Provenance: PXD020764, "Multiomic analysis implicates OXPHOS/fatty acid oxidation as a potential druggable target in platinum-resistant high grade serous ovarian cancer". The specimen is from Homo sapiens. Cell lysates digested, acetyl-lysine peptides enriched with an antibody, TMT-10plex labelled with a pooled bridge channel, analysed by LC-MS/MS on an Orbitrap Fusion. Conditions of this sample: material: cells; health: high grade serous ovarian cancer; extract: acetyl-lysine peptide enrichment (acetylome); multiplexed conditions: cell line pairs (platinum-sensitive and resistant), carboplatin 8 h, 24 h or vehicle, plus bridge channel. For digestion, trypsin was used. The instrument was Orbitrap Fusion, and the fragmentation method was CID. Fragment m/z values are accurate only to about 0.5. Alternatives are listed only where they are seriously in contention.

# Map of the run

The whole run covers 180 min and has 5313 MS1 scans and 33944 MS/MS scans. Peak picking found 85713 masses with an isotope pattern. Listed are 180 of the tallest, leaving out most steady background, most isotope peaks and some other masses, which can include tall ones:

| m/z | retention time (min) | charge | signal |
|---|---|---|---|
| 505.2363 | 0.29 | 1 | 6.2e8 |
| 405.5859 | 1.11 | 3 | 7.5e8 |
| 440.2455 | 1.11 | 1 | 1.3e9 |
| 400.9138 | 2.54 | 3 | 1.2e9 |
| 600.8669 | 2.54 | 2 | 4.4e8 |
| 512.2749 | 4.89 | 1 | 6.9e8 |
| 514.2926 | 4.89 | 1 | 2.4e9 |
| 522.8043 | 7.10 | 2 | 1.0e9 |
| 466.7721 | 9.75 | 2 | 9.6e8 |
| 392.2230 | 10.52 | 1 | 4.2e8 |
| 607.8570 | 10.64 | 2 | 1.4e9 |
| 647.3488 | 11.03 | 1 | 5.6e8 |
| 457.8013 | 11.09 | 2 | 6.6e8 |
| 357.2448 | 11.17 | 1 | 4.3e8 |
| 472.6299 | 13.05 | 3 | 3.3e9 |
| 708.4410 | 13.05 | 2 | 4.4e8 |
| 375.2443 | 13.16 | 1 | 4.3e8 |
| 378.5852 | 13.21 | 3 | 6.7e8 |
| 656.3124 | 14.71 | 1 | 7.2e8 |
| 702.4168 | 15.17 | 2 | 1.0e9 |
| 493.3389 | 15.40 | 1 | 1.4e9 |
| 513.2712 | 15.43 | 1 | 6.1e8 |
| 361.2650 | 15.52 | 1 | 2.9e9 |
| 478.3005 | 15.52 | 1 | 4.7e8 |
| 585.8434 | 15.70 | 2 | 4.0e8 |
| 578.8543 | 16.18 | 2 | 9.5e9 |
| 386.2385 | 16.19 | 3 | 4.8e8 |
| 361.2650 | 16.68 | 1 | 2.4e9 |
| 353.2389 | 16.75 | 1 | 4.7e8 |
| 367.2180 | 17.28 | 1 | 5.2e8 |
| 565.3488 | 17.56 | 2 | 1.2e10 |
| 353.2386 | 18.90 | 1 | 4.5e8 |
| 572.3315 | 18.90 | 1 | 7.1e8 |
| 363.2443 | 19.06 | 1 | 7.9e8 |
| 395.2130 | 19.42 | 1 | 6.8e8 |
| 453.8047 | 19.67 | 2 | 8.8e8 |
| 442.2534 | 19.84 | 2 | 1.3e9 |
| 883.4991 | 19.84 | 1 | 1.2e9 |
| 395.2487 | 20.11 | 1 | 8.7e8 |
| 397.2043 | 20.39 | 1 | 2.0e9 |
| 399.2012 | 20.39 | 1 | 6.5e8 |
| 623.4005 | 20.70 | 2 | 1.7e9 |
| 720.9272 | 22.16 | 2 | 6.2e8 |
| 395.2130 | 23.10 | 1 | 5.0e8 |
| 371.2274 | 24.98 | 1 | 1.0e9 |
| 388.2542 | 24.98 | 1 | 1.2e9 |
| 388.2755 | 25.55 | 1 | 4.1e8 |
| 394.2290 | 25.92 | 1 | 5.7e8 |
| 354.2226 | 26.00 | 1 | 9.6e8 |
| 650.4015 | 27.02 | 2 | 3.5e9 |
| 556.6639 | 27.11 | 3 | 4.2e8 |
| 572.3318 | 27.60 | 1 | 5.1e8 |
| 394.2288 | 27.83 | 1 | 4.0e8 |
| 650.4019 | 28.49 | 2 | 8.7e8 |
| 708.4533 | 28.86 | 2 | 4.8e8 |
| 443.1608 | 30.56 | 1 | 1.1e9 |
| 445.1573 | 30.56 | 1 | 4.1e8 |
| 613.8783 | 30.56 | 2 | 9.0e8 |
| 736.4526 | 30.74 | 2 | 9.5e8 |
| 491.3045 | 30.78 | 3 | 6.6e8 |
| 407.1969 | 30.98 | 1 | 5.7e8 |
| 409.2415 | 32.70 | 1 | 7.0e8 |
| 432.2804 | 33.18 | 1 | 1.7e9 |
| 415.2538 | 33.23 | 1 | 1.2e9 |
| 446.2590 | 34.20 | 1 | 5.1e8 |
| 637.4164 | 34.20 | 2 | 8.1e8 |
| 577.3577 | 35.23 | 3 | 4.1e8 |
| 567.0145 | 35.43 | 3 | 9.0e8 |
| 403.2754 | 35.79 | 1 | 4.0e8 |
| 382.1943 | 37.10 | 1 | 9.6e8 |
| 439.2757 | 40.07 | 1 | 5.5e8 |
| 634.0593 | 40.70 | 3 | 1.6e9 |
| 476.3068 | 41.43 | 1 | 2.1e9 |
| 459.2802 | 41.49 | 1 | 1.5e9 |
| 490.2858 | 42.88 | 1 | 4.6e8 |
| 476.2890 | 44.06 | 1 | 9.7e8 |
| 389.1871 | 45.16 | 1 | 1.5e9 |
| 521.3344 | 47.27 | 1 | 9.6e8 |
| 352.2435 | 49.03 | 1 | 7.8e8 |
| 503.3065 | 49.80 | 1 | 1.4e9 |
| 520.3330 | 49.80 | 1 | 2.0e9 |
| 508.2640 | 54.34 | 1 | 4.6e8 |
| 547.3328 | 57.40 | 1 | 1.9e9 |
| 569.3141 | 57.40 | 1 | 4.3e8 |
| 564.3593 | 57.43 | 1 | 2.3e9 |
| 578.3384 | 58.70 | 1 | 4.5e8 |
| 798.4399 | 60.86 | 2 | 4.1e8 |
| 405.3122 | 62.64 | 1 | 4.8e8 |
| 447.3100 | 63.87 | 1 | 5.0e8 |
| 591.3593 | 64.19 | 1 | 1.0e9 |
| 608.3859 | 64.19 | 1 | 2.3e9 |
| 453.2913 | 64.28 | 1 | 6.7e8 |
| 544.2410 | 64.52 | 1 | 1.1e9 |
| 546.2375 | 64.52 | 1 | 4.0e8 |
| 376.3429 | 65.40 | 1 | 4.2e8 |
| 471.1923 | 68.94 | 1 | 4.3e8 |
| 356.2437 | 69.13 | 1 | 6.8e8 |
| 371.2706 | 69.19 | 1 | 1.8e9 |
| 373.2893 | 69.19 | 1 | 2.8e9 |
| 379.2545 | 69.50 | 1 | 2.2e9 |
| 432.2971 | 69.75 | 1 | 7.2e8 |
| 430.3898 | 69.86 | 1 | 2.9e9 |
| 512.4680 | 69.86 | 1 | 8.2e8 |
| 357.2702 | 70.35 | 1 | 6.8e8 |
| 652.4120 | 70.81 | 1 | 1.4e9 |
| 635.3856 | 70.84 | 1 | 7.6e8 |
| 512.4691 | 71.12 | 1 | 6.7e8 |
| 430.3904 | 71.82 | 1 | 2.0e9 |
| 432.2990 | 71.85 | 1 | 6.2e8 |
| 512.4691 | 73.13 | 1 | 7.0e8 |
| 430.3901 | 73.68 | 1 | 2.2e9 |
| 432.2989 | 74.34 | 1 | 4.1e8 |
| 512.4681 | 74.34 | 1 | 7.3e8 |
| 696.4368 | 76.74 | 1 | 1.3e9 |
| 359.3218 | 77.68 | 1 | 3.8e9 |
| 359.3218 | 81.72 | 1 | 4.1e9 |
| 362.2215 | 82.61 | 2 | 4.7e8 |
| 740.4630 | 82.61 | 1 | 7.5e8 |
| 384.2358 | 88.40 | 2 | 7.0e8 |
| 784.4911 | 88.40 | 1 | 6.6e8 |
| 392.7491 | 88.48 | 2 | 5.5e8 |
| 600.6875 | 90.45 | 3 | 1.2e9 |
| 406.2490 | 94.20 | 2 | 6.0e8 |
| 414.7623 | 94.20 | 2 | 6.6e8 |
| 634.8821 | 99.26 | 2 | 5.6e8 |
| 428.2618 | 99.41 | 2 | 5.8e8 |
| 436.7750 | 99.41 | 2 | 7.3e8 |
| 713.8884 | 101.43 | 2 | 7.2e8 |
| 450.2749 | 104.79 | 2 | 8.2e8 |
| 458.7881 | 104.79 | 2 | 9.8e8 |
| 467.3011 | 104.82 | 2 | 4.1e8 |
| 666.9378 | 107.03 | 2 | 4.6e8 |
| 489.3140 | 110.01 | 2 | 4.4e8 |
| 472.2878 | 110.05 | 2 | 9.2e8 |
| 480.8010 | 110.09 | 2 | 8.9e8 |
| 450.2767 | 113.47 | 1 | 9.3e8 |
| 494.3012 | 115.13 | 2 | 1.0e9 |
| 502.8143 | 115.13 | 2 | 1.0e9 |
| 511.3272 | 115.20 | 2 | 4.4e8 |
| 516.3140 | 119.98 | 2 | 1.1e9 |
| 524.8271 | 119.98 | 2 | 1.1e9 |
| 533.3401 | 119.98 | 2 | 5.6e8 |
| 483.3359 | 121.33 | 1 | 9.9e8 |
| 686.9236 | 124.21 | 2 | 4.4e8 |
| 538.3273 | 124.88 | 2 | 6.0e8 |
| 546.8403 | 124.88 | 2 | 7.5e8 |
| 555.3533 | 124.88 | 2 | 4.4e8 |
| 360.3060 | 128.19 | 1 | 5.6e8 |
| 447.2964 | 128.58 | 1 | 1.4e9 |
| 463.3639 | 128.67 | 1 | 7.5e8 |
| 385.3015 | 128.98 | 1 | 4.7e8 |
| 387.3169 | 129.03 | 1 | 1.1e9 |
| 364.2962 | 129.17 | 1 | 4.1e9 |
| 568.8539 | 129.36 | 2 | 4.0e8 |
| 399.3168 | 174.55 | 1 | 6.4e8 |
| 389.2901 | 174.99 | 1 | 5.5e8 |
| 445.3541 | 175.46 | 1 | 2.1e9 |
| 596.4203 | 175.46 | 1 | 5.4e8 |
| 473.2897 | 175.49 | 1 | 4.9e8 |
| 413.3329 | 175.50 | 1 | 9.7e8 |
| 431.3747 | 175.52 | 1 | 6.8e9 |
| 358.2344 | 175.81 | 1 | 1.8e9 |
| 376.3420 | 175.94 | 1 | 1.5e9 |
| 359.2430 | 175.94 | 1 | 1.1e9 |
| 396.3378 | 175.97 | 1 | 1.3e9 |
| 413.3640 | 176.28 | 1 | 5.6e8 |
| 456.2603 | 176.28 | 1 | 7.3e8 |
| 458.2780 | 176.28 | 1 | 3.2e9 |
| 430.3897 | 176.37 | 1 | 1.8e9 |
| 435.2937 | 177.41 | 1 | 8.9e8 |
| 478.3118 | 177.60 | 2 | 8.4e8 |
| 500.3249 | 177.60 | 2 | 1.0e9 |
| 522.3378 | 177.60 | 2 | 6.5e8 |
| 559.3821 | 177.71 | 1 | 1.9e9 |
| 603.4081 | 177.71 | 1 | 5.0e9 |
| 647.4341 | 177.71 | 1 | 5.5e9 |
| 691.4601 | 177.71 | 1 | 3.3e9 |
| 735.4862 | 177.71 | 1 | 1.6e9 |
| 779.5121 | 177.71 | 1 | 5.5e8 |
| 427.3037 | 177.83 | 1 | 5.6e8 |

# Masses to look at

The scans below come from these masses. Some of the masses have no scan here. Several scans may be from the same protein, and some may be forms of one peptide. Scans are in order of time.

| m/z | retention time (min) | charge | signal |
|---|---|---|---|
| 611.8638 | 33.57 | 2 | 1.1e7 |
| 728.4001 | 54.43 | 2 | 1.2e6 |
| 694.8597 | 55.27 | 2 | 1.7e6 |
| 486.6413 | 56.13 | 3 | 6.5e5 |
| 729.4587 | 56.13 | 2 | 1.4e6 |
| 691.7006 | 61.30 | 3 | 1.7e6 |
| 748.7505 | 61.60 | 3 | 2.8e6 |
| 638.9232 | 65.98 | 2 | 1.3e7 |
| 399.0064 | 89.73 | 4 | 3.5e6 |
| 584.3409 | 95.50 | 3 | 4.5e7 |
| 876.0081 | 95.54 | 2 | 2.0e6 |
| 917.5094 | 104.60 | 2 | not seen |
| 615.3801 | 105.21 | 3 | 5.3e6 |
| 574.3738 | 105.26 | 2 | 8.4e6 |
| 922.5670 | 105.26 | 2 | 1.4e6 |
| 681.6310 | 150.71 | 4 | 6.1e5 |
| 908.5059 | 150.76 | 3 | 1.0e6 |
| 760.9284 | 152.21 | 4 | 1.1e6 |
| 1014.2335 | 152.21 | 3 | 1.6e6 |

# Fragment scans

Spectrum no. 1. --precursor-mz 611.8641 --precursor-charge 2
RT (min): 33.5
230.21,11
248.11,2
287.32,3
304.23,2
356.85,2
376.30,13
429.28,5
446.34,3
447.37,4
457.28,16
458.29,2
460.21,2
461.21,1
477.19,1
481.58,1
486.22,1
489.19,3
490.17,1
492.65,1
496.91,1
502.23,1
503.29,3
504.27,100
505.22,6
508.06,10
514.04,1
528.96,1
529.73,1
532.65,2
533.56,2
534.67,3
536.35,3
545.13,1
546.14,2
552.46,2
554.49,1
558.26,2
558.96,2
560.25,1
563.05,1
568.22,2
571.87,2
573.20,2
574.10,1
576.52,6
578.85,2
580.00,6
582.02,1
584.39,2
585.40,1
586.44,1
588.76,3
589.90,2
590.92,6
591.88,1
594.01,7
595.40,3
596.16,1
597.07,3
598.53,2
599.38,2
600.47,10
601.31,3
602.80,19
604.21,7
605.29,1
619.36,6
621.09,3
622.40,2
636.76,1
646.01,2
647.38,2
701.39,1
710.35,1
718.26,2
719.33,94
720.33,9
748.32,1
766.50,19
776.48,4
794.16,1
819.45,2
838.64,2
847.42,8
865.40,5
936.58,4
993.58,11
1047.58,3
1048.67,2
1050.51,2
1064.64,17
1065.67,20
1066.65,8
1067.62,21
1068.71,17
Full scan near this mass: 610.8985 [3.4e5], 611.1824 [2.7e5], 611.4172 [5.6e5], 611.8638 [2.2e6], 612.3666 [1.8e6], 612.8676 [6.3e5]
Best candidate: (tmt)-GK(ac)FDGAK(tmt)
Confidence in the match: very high, 99%
Annotated peaks: y3 504.27 | b4 719.33 | precursor-H2O++ 602.80 | y5 766.50 | b2 457.28 | y1 376.30 | b4 M+1 720.33 | b6 847.42 | b3 604.21 | y3 M+1 505.22 | y4 619.36 | y2 447.37 | b5 776.48 | y6 936.58 | a6 819.45 | b2 M+1 458.29 | b3 M+1 605.29

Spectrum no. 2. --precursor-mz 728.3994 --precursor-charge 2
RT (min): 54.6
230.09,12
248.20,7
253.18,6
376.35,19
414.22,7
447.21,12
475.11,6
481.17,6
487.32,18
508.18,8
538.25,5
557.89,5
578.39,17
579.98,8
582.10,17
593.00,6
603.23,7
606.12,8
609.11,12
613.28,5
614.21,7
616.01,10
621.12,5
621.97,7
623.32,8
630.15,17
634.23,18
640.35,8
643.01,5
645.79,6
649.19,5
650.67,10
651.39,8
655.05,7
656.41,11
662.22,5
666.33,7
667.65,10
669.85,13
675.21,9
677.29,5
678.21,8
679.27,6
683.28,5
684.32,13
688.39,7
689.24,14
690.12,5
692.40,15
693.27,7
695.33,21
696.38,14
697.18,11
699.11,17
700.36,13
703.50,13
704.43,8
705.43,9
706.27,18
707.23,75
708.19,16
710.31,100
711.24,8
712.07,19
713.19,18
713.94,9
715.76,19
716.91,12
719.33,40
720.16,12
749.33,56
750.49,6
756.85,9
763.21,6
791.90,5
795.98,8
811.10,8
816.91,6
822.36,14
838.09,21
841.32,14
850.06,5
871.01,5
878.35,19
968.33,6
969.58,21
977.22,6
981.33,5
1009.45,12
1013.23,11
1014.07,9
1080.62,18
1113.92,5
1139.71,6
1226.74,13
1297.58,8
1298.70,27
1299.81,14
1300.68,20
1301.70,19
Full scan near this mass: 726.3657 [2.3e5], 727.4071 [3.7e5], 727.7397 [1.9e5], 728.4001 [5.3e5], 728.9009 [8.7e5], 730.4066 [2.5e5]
Best candidate: (tmt)-SK(ac)FDEMAK(tmt)
Confidence in the match: very high, 99%
Annotated peaks: y4 707.23 | b4 749.33 | precursor-H2O++ 719.33 | y6 969.58 | b5 878.35 | y1 376.35 | b3 634.23 | b7 1080.62 | b2 487.32 | y3 578.39 | y4 M+1 708.19 | y5 822.36 | b6 1009.45 | y2 447.21 | b4 M+1 750.49 | y7 1139.71

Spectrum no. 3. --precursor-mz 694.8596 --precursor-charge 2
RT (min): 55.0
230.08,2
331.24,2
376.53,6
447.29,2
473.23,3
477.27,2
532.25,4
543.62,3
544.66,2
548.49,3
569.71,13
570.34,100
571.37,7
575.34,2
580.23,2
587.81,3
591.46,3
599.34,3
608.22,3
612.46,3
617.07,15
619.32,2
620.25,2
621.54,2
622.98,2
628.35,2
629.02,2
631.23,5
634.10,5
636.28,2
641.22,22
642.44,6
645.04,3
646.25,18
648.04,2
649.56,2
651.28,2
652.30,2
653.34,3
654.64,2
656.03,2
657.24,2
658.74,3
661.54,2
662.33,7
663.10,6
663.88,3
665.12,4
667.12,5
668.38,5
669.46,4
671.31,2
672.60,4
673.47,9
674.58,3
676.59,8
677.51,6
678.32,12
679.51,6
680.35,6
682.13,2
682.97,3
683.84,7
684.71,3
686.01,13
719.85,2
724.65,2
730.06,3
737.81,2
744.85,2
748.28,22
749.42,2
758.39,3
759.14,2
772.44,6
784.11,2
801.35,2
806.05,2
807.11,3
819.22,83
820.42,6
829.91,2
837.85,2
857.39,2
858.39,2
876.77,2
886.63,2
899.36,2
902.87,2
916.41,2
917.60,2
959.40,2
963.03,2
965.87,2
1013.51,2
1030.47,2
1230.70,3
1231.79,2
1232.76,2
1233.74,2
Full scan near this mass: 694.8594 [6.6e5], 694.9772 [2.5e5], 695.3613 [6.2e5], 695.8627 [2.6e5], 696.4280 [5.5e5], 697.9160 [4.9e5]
Best candidate: (ac)-MESGK(ac)MAPPK(tmt)
Confidence in the match: very high, 99%
Annotated peaks: y3 570.34 | b7 819.22 | y4 641.22 | b6 748.28 | b5 617.07 | precursor-H2O++ 686.01 | y3 M+1 571.37 | y5 772.44 | y2 473.23 | b6 M+1 749.42 | b9 1013.51

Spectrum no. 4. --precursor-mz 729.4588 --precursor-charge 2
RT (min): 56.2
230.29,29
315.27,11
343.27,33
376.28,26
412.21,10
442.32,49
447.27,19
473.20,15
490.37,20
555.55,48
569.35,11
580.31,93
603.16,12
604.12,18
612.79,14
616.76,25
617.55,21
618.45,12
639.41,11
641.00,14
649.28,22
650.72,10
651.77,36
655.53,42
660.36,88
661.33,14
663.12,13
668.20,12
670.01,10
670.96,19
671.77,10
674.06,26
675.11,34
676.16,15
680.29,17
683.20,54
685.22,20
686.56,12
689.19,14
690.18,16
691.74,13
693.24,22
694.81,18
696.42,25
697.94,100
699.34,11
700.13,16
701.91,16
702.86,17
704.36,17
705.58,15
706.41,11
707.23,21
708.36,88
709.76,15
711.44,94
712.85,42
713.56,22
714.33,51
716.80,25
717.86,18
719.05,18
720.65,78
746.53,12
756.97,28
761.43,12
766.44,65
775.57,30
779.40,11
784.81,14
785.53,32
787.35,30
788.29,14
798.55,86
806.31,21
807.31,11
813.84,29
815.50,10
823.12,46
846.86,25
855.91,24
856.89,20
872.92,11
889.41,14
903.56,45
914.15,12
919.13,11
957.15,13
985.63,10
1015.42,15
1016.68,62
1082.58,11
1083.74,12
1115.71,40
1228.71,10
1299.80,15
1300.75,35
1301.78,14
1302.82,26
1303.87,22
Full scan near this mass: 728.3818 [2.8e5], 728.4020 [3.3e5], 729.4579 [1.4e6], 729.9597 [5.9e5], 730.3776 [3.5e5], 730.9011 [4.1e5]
Best candidate: (tmt)-LVIQDK(ac)NK(tmt)
Confidence in the match: very high, 99%
Annotated peaks: y3 660.36 | b5 798.55 | precursor-H2O++ 720.65 | y6 1016.68 | b2 442.32 | b3 555.55 | y5 903.56 | y7 1115.71 | b1 343.27 | y4 775.57 | y1 376.28 | y2 490.37 | y3 M+1 661.33 | a1 315.27

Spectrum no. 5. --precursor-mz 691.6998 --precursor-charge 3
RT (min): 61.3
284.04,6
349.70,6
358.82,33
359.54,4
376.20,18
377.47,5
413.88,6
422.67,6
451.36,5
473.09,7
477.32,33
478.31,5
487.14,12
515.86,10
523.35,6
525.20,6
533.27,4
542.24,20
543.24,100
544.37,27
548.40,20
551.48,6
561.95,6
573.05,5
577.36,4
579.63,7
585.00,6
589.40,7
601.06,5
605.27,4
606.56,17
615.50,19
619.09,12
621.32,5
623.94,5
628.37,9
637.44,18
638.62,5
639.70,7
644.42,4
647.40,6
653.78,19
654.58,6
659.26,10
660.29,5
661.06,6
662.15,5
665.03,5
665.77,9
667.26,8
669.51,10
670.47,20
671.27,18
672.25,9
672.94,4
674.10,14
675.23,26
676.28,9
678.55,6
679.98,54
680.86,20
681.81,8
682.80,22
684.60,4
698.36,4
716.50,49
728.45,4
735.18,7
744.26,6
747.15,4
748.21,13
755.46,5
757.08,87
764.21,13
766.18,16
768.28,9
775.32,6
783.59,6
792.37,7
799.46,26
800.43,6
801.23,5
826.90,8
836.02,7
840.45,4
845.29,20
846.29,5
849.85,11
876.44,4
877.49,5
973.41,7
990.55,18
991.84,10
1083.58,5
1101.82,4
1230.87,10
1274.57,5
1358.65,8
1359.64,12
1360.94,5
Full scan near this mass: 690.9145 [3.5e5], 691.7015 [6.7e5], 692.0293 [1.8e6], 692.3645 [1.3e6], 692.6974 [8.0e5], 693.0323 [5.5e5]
Best candidate: (tmt)-VM(ox)LGETNPADSK(ac)PGTIR
Confidence in the match: very high, 99%
Annotated peaks: y5 543.24 | b12-H2O++ 757.08 | y15++ 799.46 | y10++ 542.24 | b10++ 637.44 | b7 990.55 | b12++ 766.18 | b4-H2O or b10-H2O++ 628.37 | b3 589.40 | b5 775.32 | y10 1083.58 | b6 876.44

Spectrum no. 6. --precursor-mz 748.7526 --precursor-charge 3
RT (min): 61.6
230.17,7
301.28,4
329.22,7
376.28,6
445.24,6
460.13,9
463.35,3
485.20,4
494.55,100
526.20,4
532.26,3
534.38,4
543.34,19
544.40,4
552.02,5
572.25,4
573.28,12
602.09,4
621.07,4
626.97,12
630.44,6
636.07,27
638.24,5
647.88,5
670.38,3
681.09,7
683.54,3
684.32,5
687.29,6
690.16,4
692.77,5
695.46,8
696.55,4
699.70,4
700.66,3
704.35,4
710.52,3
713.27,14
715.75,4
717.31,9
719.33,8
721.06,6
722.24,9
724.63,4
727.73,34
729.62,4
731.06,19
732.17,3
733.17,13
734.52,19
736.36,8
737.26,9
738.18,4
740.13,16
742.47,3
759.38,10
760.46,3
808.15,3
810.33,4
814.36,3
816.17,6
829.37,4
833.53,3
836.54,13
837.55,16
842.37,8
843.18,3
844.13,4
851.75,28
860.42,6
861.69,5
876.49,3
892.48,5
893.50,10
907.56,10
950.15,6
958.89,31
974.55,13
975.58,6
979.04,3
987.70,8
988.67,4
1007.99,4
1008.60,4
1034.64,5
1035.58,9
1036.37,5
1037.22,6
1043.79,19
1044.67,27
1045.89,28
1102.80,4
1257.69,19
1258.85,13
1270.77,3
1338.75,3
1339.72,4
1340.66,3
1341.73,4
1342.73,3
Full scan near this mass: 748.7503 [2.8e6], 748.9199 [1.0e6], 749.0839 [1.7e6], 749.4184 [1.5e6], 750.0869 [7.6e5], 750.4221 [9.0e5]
Best candidate: (tmt)-VMLGETNPADSK(tmt)PGTIR
Confidence in the match: very high, 99%
Annotated peaks: y7++ 494.55 | y16++ 958.89 | b12++ 851.75 | y10++ 636.07 | y12-H2O++ 734.52 | b10 1257.69 | y5 543.34 | b7 974.55 | b10 M+1 1258.85 | y14++ 836.54 | b3 573.28 | y10-H2O++ 626.97 | b5 759.38 | b16++ 1035.58 | y7 987.70 | b1 329.22 | b4 630.44 | b6 860.42 | b7 M+1 975.58 | y8 1102.80 | y5 M+1 544.40 | a1 301.28 | y7 M+1 988.67 | b15++ 979.04 | b5 M+1 760.46 | y13++ 808.15 | y10 1270.77

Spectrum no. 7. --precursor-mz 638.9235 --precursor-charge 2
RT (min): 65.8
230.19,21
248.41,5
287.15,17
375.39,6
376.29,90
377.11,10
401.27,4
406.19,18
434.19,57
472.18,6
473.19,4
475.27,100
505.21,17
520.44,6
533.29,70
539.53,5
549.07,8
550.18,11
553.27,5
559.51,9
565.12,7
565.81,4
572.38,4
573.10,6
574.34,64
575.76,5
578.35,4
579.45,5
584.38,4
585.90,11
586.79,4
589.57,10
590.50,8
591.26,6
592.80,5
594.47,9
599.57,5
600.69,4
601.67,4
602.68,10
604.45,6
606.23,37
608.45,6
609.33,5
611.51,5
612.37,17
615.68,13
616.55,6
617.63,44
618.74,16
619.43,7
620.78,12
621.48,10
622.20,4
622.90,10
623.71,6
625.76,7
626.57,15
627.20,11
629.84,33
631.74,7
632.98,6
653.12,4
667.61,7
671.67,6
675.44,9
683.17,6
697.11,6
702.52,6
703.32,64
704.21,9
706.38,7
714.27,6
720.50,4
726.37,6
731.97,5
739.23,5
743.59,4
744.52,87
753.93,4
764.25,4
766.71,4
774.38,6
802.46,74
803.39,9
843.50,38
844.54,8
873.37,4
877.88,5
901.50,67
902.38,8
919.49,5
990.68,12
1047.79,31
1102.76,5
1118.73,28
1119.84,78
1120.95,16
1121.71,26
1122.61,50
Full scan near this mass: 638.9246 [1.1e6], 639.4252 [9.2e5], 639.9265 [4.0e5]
Best candidate: (tmt)-GFVK(ac)VVK(tmt)
Confidence in the match: very high, 99%
Annotated peaks: y2 475.27 | y1 376.29 | y4 744.52 | b5 802.46 | b3 533.29 | b6 901.50 | y3 574.34 | b4 703.32 | b2 434.19 | y5 843.50 | precursor-H2O++ 629.84 | a2 406.19 | a3 505.21 | b1 287.15 | y6 990.68 | y1 M+1 377.11 | b4 M+1 704.21 | b5 M+1 803.39 | b6 M+1 902.38 | y5 M+1 844.54

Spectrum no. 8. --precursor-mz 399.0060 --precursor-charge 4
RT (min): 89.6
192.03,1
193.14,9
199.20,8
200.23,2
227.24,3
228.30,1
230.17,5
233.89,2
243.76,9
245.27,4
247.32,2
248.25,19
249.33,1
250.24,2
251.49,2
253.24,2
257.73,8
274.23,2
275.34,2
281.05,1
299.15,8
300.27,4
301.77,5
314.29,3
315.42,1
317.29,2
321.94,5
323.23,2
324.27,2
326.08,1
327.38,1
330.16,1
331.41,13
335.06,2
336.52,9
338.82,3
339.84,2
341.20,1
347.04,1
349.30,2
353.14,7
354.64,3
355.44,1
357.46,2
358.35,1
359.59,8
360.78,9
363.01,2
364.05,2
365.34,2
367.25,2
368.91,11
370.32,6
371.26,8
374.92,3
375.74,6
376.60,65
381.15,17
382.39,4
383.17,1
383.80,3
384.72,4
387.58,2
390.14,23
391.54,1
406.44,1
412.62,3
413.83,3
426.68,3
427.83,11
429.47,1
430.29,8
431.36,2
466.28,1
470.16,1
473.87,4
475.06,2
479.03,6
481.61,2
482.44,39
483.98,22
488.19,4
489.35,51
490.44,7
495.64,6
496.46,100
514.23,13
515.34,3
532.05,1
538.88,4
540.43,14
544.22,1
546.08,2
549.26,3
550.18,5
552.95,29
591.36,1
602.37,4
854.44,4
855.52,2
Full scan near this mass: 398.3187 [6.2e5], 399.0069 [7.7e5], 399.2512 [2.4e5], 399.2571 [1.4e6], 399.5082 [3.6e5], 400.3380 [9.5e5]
Best candidate: (tmt)-FHINIHILK(tmt)
Confidence in the match: very high, 99%
Annotated peaks: b6++ 496.46 | y1 376.60 | y2 489.35 | b7++ 552.95 | y6++ 483.98 | y7++ 540.43 | b6+++ 331.41 | b2 514.23 | b5++ 427.83 | b7+++ 368.91 | y7+++ 360.78 | b2++ 257.73 | b4++ 371.26 | y2 M+1 490.44 | y4++ 370.32 | b5 854.44 | y3 602.37 | b2 M+1 515.34 | b5 M+1 855.52

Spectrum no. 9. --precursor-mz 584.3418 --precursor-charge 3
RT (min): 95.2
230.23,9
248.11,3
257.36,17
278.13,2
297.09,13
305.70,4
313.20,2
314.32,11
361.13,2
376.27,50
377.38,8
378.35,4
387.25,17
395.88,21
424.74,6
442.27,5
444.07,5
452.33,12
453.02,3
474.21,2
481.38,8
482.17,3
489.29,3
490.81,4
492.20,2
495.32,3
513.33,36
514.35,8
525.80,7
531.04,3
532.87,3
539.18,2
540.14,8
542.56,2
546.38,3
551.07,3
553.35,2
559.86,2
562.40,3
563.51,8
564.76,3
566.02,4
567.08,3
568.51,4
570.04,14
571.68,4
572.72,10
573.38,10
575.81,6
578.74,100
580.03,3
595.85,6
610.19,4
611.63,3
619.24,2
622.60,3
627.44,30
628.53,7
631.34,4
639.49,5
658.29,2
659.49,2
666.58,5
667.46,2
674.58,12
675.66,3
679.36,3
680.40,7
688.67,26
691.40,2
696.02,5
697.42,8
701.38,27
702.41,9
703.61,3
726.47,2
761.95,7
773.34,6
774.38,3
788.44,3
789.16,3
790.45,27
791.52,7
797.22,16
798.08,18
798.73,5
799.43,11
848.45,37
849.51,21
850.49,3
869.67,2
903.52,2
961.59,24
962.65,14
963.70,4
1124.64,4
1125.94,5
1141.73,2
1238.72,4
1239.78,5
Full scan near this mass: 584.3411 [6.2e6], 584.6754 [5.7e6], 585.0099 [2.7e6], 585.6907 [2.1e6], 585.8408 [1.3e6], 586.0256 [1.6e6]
Best candidate: (tmt)-MIGGLFIYNHK(tmt)
Confidence in the match: very high, 99%
Annotated peaks: precursor-H2O+++ 578.74 | y1 376.27 | b6 848.45 | y2 513.33 | y3 627.44 | b5 701.38 | y4 790.45 | b10++ 688.67 | b7 961.59 | y4++ 395.88 | b6 M+1 849.51 | y2++ 257.36 | b7 M+1 962.65 | y5++ 452.33 | y3++ 314.32 | b5 M+1 702.41 | y1 M+1 377.38 | y2 M+1 514.35 | y6++ 525.80 | y4 M+1 791.52 | y3 M+1 628.53 | b6++ 424.74 | y10++ 696.02 | y9++ 639.49 | b9 1238.72 | b8 1124.64 | y2-H2O 495.32 | y5 903.52 | b2 474.21 | b1 361.13

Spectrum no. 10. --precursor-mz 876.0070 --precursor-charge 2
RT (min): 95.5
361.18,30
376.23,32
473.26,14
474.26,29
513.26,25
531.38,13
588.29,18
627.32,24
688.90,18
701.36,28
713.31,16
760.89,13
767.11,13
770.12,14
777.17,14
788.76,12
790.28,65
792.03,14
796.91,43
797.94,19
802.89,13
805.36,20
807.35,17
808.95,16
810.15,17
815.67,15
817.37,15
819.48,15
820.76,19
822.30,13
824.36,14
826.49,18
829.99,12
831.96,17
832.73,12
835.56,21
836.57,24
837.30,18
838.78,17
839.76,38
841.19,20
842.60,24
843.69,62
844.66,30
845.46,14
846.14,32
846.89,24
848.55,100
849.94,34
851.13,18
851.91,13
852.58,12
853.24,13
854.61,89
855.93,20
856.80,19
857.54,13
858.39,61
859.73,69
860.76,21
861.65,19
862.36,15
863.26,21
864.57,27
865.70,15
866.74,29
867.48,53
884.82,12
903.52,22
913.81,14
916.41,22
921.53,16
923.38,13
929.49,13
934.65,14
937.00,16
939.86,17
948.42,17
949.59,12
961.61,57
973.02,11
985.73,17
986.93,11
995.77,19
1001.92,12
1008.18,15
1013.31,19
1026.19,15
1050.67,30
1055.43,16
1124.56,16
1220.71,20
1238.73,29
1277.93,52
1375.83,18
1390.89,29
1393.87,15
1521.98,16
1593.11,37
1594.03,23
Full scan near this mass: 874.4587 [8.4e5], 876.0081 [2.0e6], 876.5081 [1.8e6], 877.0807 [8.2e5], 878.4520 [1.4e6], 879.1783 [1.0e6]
The same neutral mass as scan 9, at another charge and at about the same time. The peaks in common include that scan's b6, b7, b8, b9, y1, y3, y4 and y5.
Best candidate: (tmt)-MIGGLFIYNHK(tmt)
Confidence in the match: very high, 99%
Annotated peaks: b6 848.55 | y4 790.28 | b7 961.61 | precursor-H2O++ 867.48 | y9 1277.93 | y1 376.23 | y6 1050.67 | b1 361.18 | b2 474.26 | y10 1390.89 | b9 1238.73 | b5 701.36 | y2 or b3-H2O 513.26 | y3 627.32 | y5 903.52 | y8 1220.71 | b10 1375.83 | b4 588.29 | b8 1124.56 | b3 531.38

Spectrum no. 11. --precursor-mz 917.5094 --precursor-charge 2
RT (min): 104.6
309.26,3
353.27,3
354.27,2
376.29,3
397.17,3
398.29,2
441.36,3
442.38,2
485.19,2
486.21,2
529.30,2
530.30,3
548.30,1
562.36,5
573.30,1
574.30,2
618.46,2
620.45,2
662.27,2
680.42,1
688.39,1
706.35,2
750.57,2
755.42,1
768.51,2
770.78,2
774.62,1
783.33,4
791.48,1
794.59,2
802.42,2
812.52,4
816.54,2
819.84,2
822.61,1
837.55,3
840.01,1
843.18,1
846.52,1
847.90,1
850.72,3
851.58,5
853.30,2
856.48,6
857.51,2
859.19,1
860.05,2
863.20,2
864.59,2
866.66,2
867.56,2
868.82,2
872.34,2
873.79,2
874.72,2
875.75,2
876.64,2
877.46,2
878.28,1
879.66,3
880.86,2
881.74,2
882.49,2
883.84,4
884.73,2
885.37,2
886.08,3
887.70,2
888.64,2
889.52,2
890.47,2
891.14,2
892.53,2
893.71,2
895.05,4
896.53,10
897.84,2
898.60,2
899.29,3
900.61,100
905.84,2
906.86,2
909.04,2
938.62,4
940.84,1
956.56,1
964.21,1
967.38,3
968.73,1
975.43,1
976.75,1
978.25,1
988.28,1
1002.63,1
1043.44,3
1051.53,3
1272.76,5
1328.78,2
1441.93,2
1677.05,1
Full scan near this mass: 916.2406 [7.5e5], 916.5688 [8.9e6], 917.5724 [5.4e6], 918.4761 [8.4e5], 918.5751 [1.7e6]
Best candidate: (tmt)-YINYIFNDSVK(tmt)
Confidence in the match: high, 90%
Annotated peaks: b5 896.53 | y3 562.36 | b8 1272.76 | b4 783.33 | y6 938.62 | y7 1051.53 | y1 376.29 | b6 1043.44

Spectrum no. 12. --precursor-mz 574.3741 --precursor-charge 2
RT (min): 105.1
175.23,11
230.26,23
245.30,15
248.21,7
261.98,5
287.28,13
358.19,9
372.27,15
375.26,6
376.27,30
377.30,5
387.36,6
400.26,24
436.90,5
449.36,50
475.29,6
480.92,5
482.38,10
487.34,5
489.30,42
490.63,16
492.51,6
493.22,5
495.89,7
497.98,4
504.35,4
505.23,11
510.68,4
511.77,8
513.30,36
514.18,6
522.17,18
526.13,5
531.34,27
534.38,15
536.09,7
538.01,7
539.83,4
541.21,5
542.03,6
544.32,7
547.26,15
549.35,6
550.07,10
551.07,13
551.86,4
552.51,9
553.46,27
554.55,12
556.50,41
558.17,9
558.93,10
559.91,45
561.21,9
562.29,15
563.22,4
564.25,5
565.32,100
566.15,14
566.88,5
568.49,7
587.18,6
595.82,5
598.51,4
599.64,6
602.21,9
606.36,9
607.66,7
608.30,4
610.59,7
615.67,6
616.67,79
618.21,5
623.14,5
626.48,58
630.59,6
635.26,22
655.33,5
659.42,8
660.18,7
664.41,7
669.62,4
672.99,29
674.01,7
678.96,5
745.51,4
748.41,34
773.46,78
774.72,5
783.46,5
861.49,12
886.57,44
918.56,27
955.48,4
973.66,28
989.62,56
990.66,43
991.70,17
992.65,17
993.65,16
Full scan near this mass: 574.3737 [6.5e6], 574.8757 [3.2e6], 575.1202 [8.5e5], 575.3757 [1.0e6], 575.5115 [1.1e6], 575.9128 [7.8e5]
Best candidate: (tmt)-GIILFISR
Confidence in the match: very high, 99%
Annotated peaks: precursor-H2O++ 565.32 | b5 773.46 | b4 626.48 | b6 886.57 | b3 513.30 | y6 748.41 | b7 973.66 | b2 400.26 | y5 635.26 | y4 522.17 | a2 372.27 | b1 287.28 | y7 861.49 | y4-NH3 505.23 | y3-NH3 358.19 | y3 375.26 | b3 M+1 514.18 | a5 745.51 | b4-H2O 608.30 | b7-H2O 955.48

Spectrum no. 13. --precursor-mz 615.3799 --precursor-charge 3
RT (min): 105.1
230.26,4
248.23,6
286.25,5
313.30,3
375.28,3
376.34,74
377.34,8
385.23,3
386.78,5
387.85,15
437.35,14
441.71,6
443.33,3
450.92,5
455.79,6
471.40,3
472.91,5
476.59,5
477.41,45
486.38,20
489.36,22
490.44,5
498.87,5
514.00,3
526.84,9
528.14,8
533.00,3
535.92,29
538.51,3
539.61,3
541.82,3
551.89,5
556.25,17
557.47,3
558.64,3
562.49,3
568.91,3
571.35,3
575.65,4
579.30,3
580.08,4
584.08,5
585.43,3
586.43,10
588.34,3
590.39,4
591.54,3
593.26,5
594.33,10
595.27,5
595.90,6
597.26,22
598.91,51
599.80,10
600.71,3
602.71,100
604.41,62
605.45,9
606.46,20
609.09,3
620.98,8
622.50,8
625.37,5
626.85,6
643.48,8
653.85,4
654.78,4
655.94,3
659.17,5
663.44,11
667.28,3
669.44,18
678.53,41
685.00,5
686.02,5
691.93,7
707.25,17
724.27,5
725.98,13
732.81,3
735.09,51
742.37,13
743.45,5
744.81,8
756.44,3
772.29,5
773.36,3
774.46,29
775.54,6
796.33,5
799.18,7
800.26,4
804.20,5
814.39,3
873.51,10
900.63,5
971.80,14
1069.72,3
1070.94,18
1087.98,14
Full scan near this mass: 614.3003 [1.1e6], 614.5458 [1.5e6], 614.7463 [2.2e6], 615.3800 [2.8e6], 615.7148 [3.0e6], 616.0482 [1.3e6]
Best candidate: (tmt)-NVLSVGTAVK(ac)DLK(tmt)
Confidence in the match: very high, 99%
Annotated peaks: y1 376.34 | y3 604.41 | b12++ 735.09 | b8-H2O++ 477.41 | b11++ 678.53 | b9++ 535.92 | y4 774.46 | y2 489.36 | b8++ 486.38 | b11-H2O++ 669.44 | b3 556.25 | y4++ 387.85 | b8 971.80 | y5++ 437.35 | b12-H2O++ 725.98 | b5 742.37 | y3-H2O 586.43 | y5 873.51 | y3 M+1 605.45 | b9-H2O++ 526.84 | b4 643.48 | b10++ 620.98 | y1 M+1 377.34 | y4 M+1 775.54 | b7 900.63 | b5 M+1 743.45 | y2 M+1 490.44 | b2 443.33

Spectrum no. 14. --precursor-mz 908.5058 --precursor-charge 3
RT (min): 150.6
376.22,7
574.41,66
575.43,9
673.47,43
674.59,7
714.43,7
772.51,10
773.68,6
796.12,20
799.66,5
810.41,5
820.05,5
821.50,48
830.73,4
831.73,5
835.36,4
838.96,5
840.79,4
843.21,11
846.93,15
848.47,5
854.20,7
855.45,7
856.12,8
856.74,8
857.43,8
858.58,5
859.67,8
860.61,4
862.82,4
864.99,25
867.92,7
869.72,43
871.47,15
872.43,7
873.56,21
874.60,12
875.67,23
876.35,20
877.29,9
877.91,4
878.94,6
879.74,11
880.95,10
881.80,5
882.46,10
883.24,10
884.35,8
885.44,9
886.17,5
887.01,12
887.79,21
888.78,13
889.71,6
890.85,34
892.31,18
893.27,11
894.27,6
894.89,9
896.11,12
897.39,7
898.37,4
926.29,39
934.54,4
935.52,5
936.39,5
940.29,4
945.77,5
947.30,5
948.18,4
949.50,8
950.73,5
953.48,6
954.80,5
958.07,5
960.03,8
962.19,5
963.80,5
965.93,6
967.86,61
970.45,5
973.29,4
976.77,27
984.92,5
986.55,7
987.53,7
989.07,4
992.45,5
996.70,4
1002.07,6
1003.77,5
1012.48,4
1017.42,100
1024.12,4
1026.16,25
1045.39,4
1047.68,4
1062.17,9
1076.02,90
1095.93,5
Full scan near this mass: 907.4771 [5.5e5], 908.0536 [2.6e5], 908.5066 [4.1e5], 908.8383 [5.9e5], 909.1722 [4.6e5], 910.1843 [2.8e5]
Best candidate: (tmt)-IAIDHNQMFQYFITVVPTK(tmt)
Confidence in the match: very high, 99%
Annotated peaks: b16++ 1076.02 | y3 574.41 | y4 673.47 | b12++ 869.72 | b13++ 926.29 | b14++ 976.77 | b15++ 1026.16 | y6 873.56 | b11++ 796.12 | y6 M+1 874.60 | y5 772.51 | y3 M+1 575.43 | y1 376.22 | y4 M+1 674.59 | y5 M+1 773.68

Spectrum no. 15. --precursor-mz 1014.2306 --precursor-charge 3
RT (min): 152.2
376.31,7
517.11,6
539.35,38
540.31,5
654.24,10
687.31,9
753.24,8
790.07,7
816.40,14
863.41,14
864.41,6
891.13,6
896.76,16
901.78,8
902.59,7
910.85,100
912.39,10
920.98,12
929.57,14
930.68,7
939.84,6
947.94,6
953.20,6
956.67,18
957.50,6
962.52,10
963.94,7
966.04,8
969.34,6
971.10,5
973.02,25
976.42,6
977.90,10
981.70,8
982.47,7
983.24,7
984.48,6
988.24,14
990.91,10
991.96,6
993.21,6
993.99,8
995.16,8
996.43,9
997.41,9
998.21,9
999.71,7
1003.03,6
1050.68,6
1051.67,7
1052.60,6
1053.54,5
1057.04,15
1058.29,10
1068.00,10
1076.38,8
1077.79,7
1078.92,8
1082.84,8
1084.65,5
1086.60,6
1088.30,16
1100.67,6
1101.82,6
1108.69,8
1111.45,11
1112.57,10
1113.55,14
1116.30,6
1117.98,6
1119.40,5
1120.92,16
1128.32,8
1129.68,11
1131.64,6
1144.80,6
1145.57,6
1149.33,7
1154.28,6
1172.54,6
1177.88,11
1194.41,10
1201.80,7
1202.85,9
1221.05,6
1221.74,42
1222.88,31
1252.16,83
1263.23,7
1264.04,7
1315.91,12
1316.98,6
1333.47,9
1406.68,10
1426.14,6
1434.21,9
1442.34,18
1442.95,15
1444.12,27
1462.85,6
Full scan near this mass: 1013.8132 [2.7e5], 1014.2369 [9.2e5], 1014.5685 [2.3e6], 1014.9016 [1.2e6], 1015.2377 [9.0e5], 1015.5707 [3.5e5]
Best candidate: (tmt)-SAEK(ac)EISLWFK(tmt)PEELVDYK(tmt)
Confidence in the match: very high, 99%
Annotated peaks: b11++ 910.85 | b17++ 1252.16 | y8 1221.74 | y2 539.35 | y8 M+1 1222.88 | y11++ 956.67 | b14++ 1088.30 | y13++ 1057.04 | y14++ 1113.55 | b5 816.40 | y10++ 863.41 | b6 929.57 | y15++ 1177.88 | b8 1129.68 | b16++ 1194.41 | b18++ 1333.47 | b4 687.31 | b11-H2O++ 901.78 | y1 376.31 | y9++ 790.07 | b6 M+1 930.68 | b10 1462.85 | b15++ 1144.80 | y2 M+1 540.31

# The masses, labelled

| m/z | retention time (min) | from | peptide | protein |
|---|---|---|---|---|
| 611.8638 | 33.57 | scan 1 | (tmt)-GK(ac)FDGAK(tmt) | HMGB3 |
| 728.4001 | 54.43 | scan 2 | (tmt)-SK(ac)FDEMAK(tmt) | HMGB3 |
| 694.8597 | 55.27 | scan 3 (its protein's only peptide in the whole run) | (ac)-MESGK(ac)MAPPK(tmt) | TAF9B (rests on one peptide) |
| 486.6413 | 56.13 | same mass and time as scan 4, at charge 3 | (tmt)-LVIQDK(ac)NK(tmt) | RPL5 |
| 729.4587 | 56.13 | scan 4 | (tmt)-LVIQDK(ac)NK(tmt) | RPL5 |
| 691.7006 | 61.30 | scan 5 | (tmt)-VM(ox)LGETNPADSK(ac)PGTIR | NME2 (or a close relative) |
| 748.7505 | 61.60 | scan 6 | (tmt)-VMLGETNPADSK(tmt)PGTIR | NME2 (or a close relative) |
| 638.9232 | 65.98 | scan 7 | (tmt)-GFVK(ac)VVK(tmt) | RPL5 |
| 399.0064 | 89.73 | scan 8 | (tmt)-FHINIHILK(tmt) | TRAF6 |
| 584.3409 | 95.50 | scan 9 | (tmt)-MIGGLFIYNHK(tmt) | AP2M1 |
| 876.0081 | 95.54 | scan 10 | (tmt)-MIGGLFIYNHK(tmt) | AP2M1 |
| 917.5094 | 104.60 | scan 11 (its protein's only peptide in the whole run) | (tmt)-YINYIFNDSVK(tmt) | HERC5 (rests on one peptide) |
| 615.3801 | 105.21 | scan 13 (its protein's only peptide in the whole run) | (tmt)-NVLSVGTAVK(ac)DLK(tmt) | NPAT (rests on one peptide) |
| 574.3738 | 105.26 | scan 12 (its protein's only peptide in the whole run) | (tmt)-GIILFISR | MRPS2 (rests on one peptide) |
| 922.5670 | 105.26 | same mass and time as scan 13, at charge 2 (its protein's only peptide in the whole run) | (tmt)-NVLSVGTAVK(ac)DLK(tmt) | NPAT (rests on one peptide) |
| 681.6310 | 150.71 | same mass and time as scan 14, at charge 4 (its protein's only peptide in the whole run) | (tmt)-IAIDHNQMFQYFITVVPTK(tmt) | ERGIC2 (rests on one peptide) |
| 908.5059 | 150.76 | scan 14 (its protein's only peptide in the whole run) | (tmt)-IAIDHNQMFQYFITVVPTK(tmt) | ERGIC2 (rests on one peptide) |
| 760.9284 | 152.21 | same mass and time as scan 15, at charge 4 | (tmt)-SAEK(ac)EISLWFK(tmt)PEELVDYK(tmt) | NME2 |
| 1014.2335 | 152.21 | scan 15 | (tmt)-SAEK(ac)EISLWFK(tmt)PEELVDYK(tmt) | NME2 |

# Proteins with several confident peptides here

- Scans 1 and 2: 2 peptides of High mobility group protein B3 (HMGB3, O15347). These scans cover residues 58-65 and 164-170 of its 200 residues.
- Scans 4 and 7: 2 peptides of Large ribosomal subunit protein uL18 (RPL5, P46777). These scans cover residues 2-8 and 36-43 of its 297 residues.
- Scans 5, 6 and 15: 2 peptides of Nucleoside diphosphate kinase B (NME2, P22392). These scans cover residues 89-105 and 125-143 of its 152 residues. 1 of the peptides could also come from a close relative.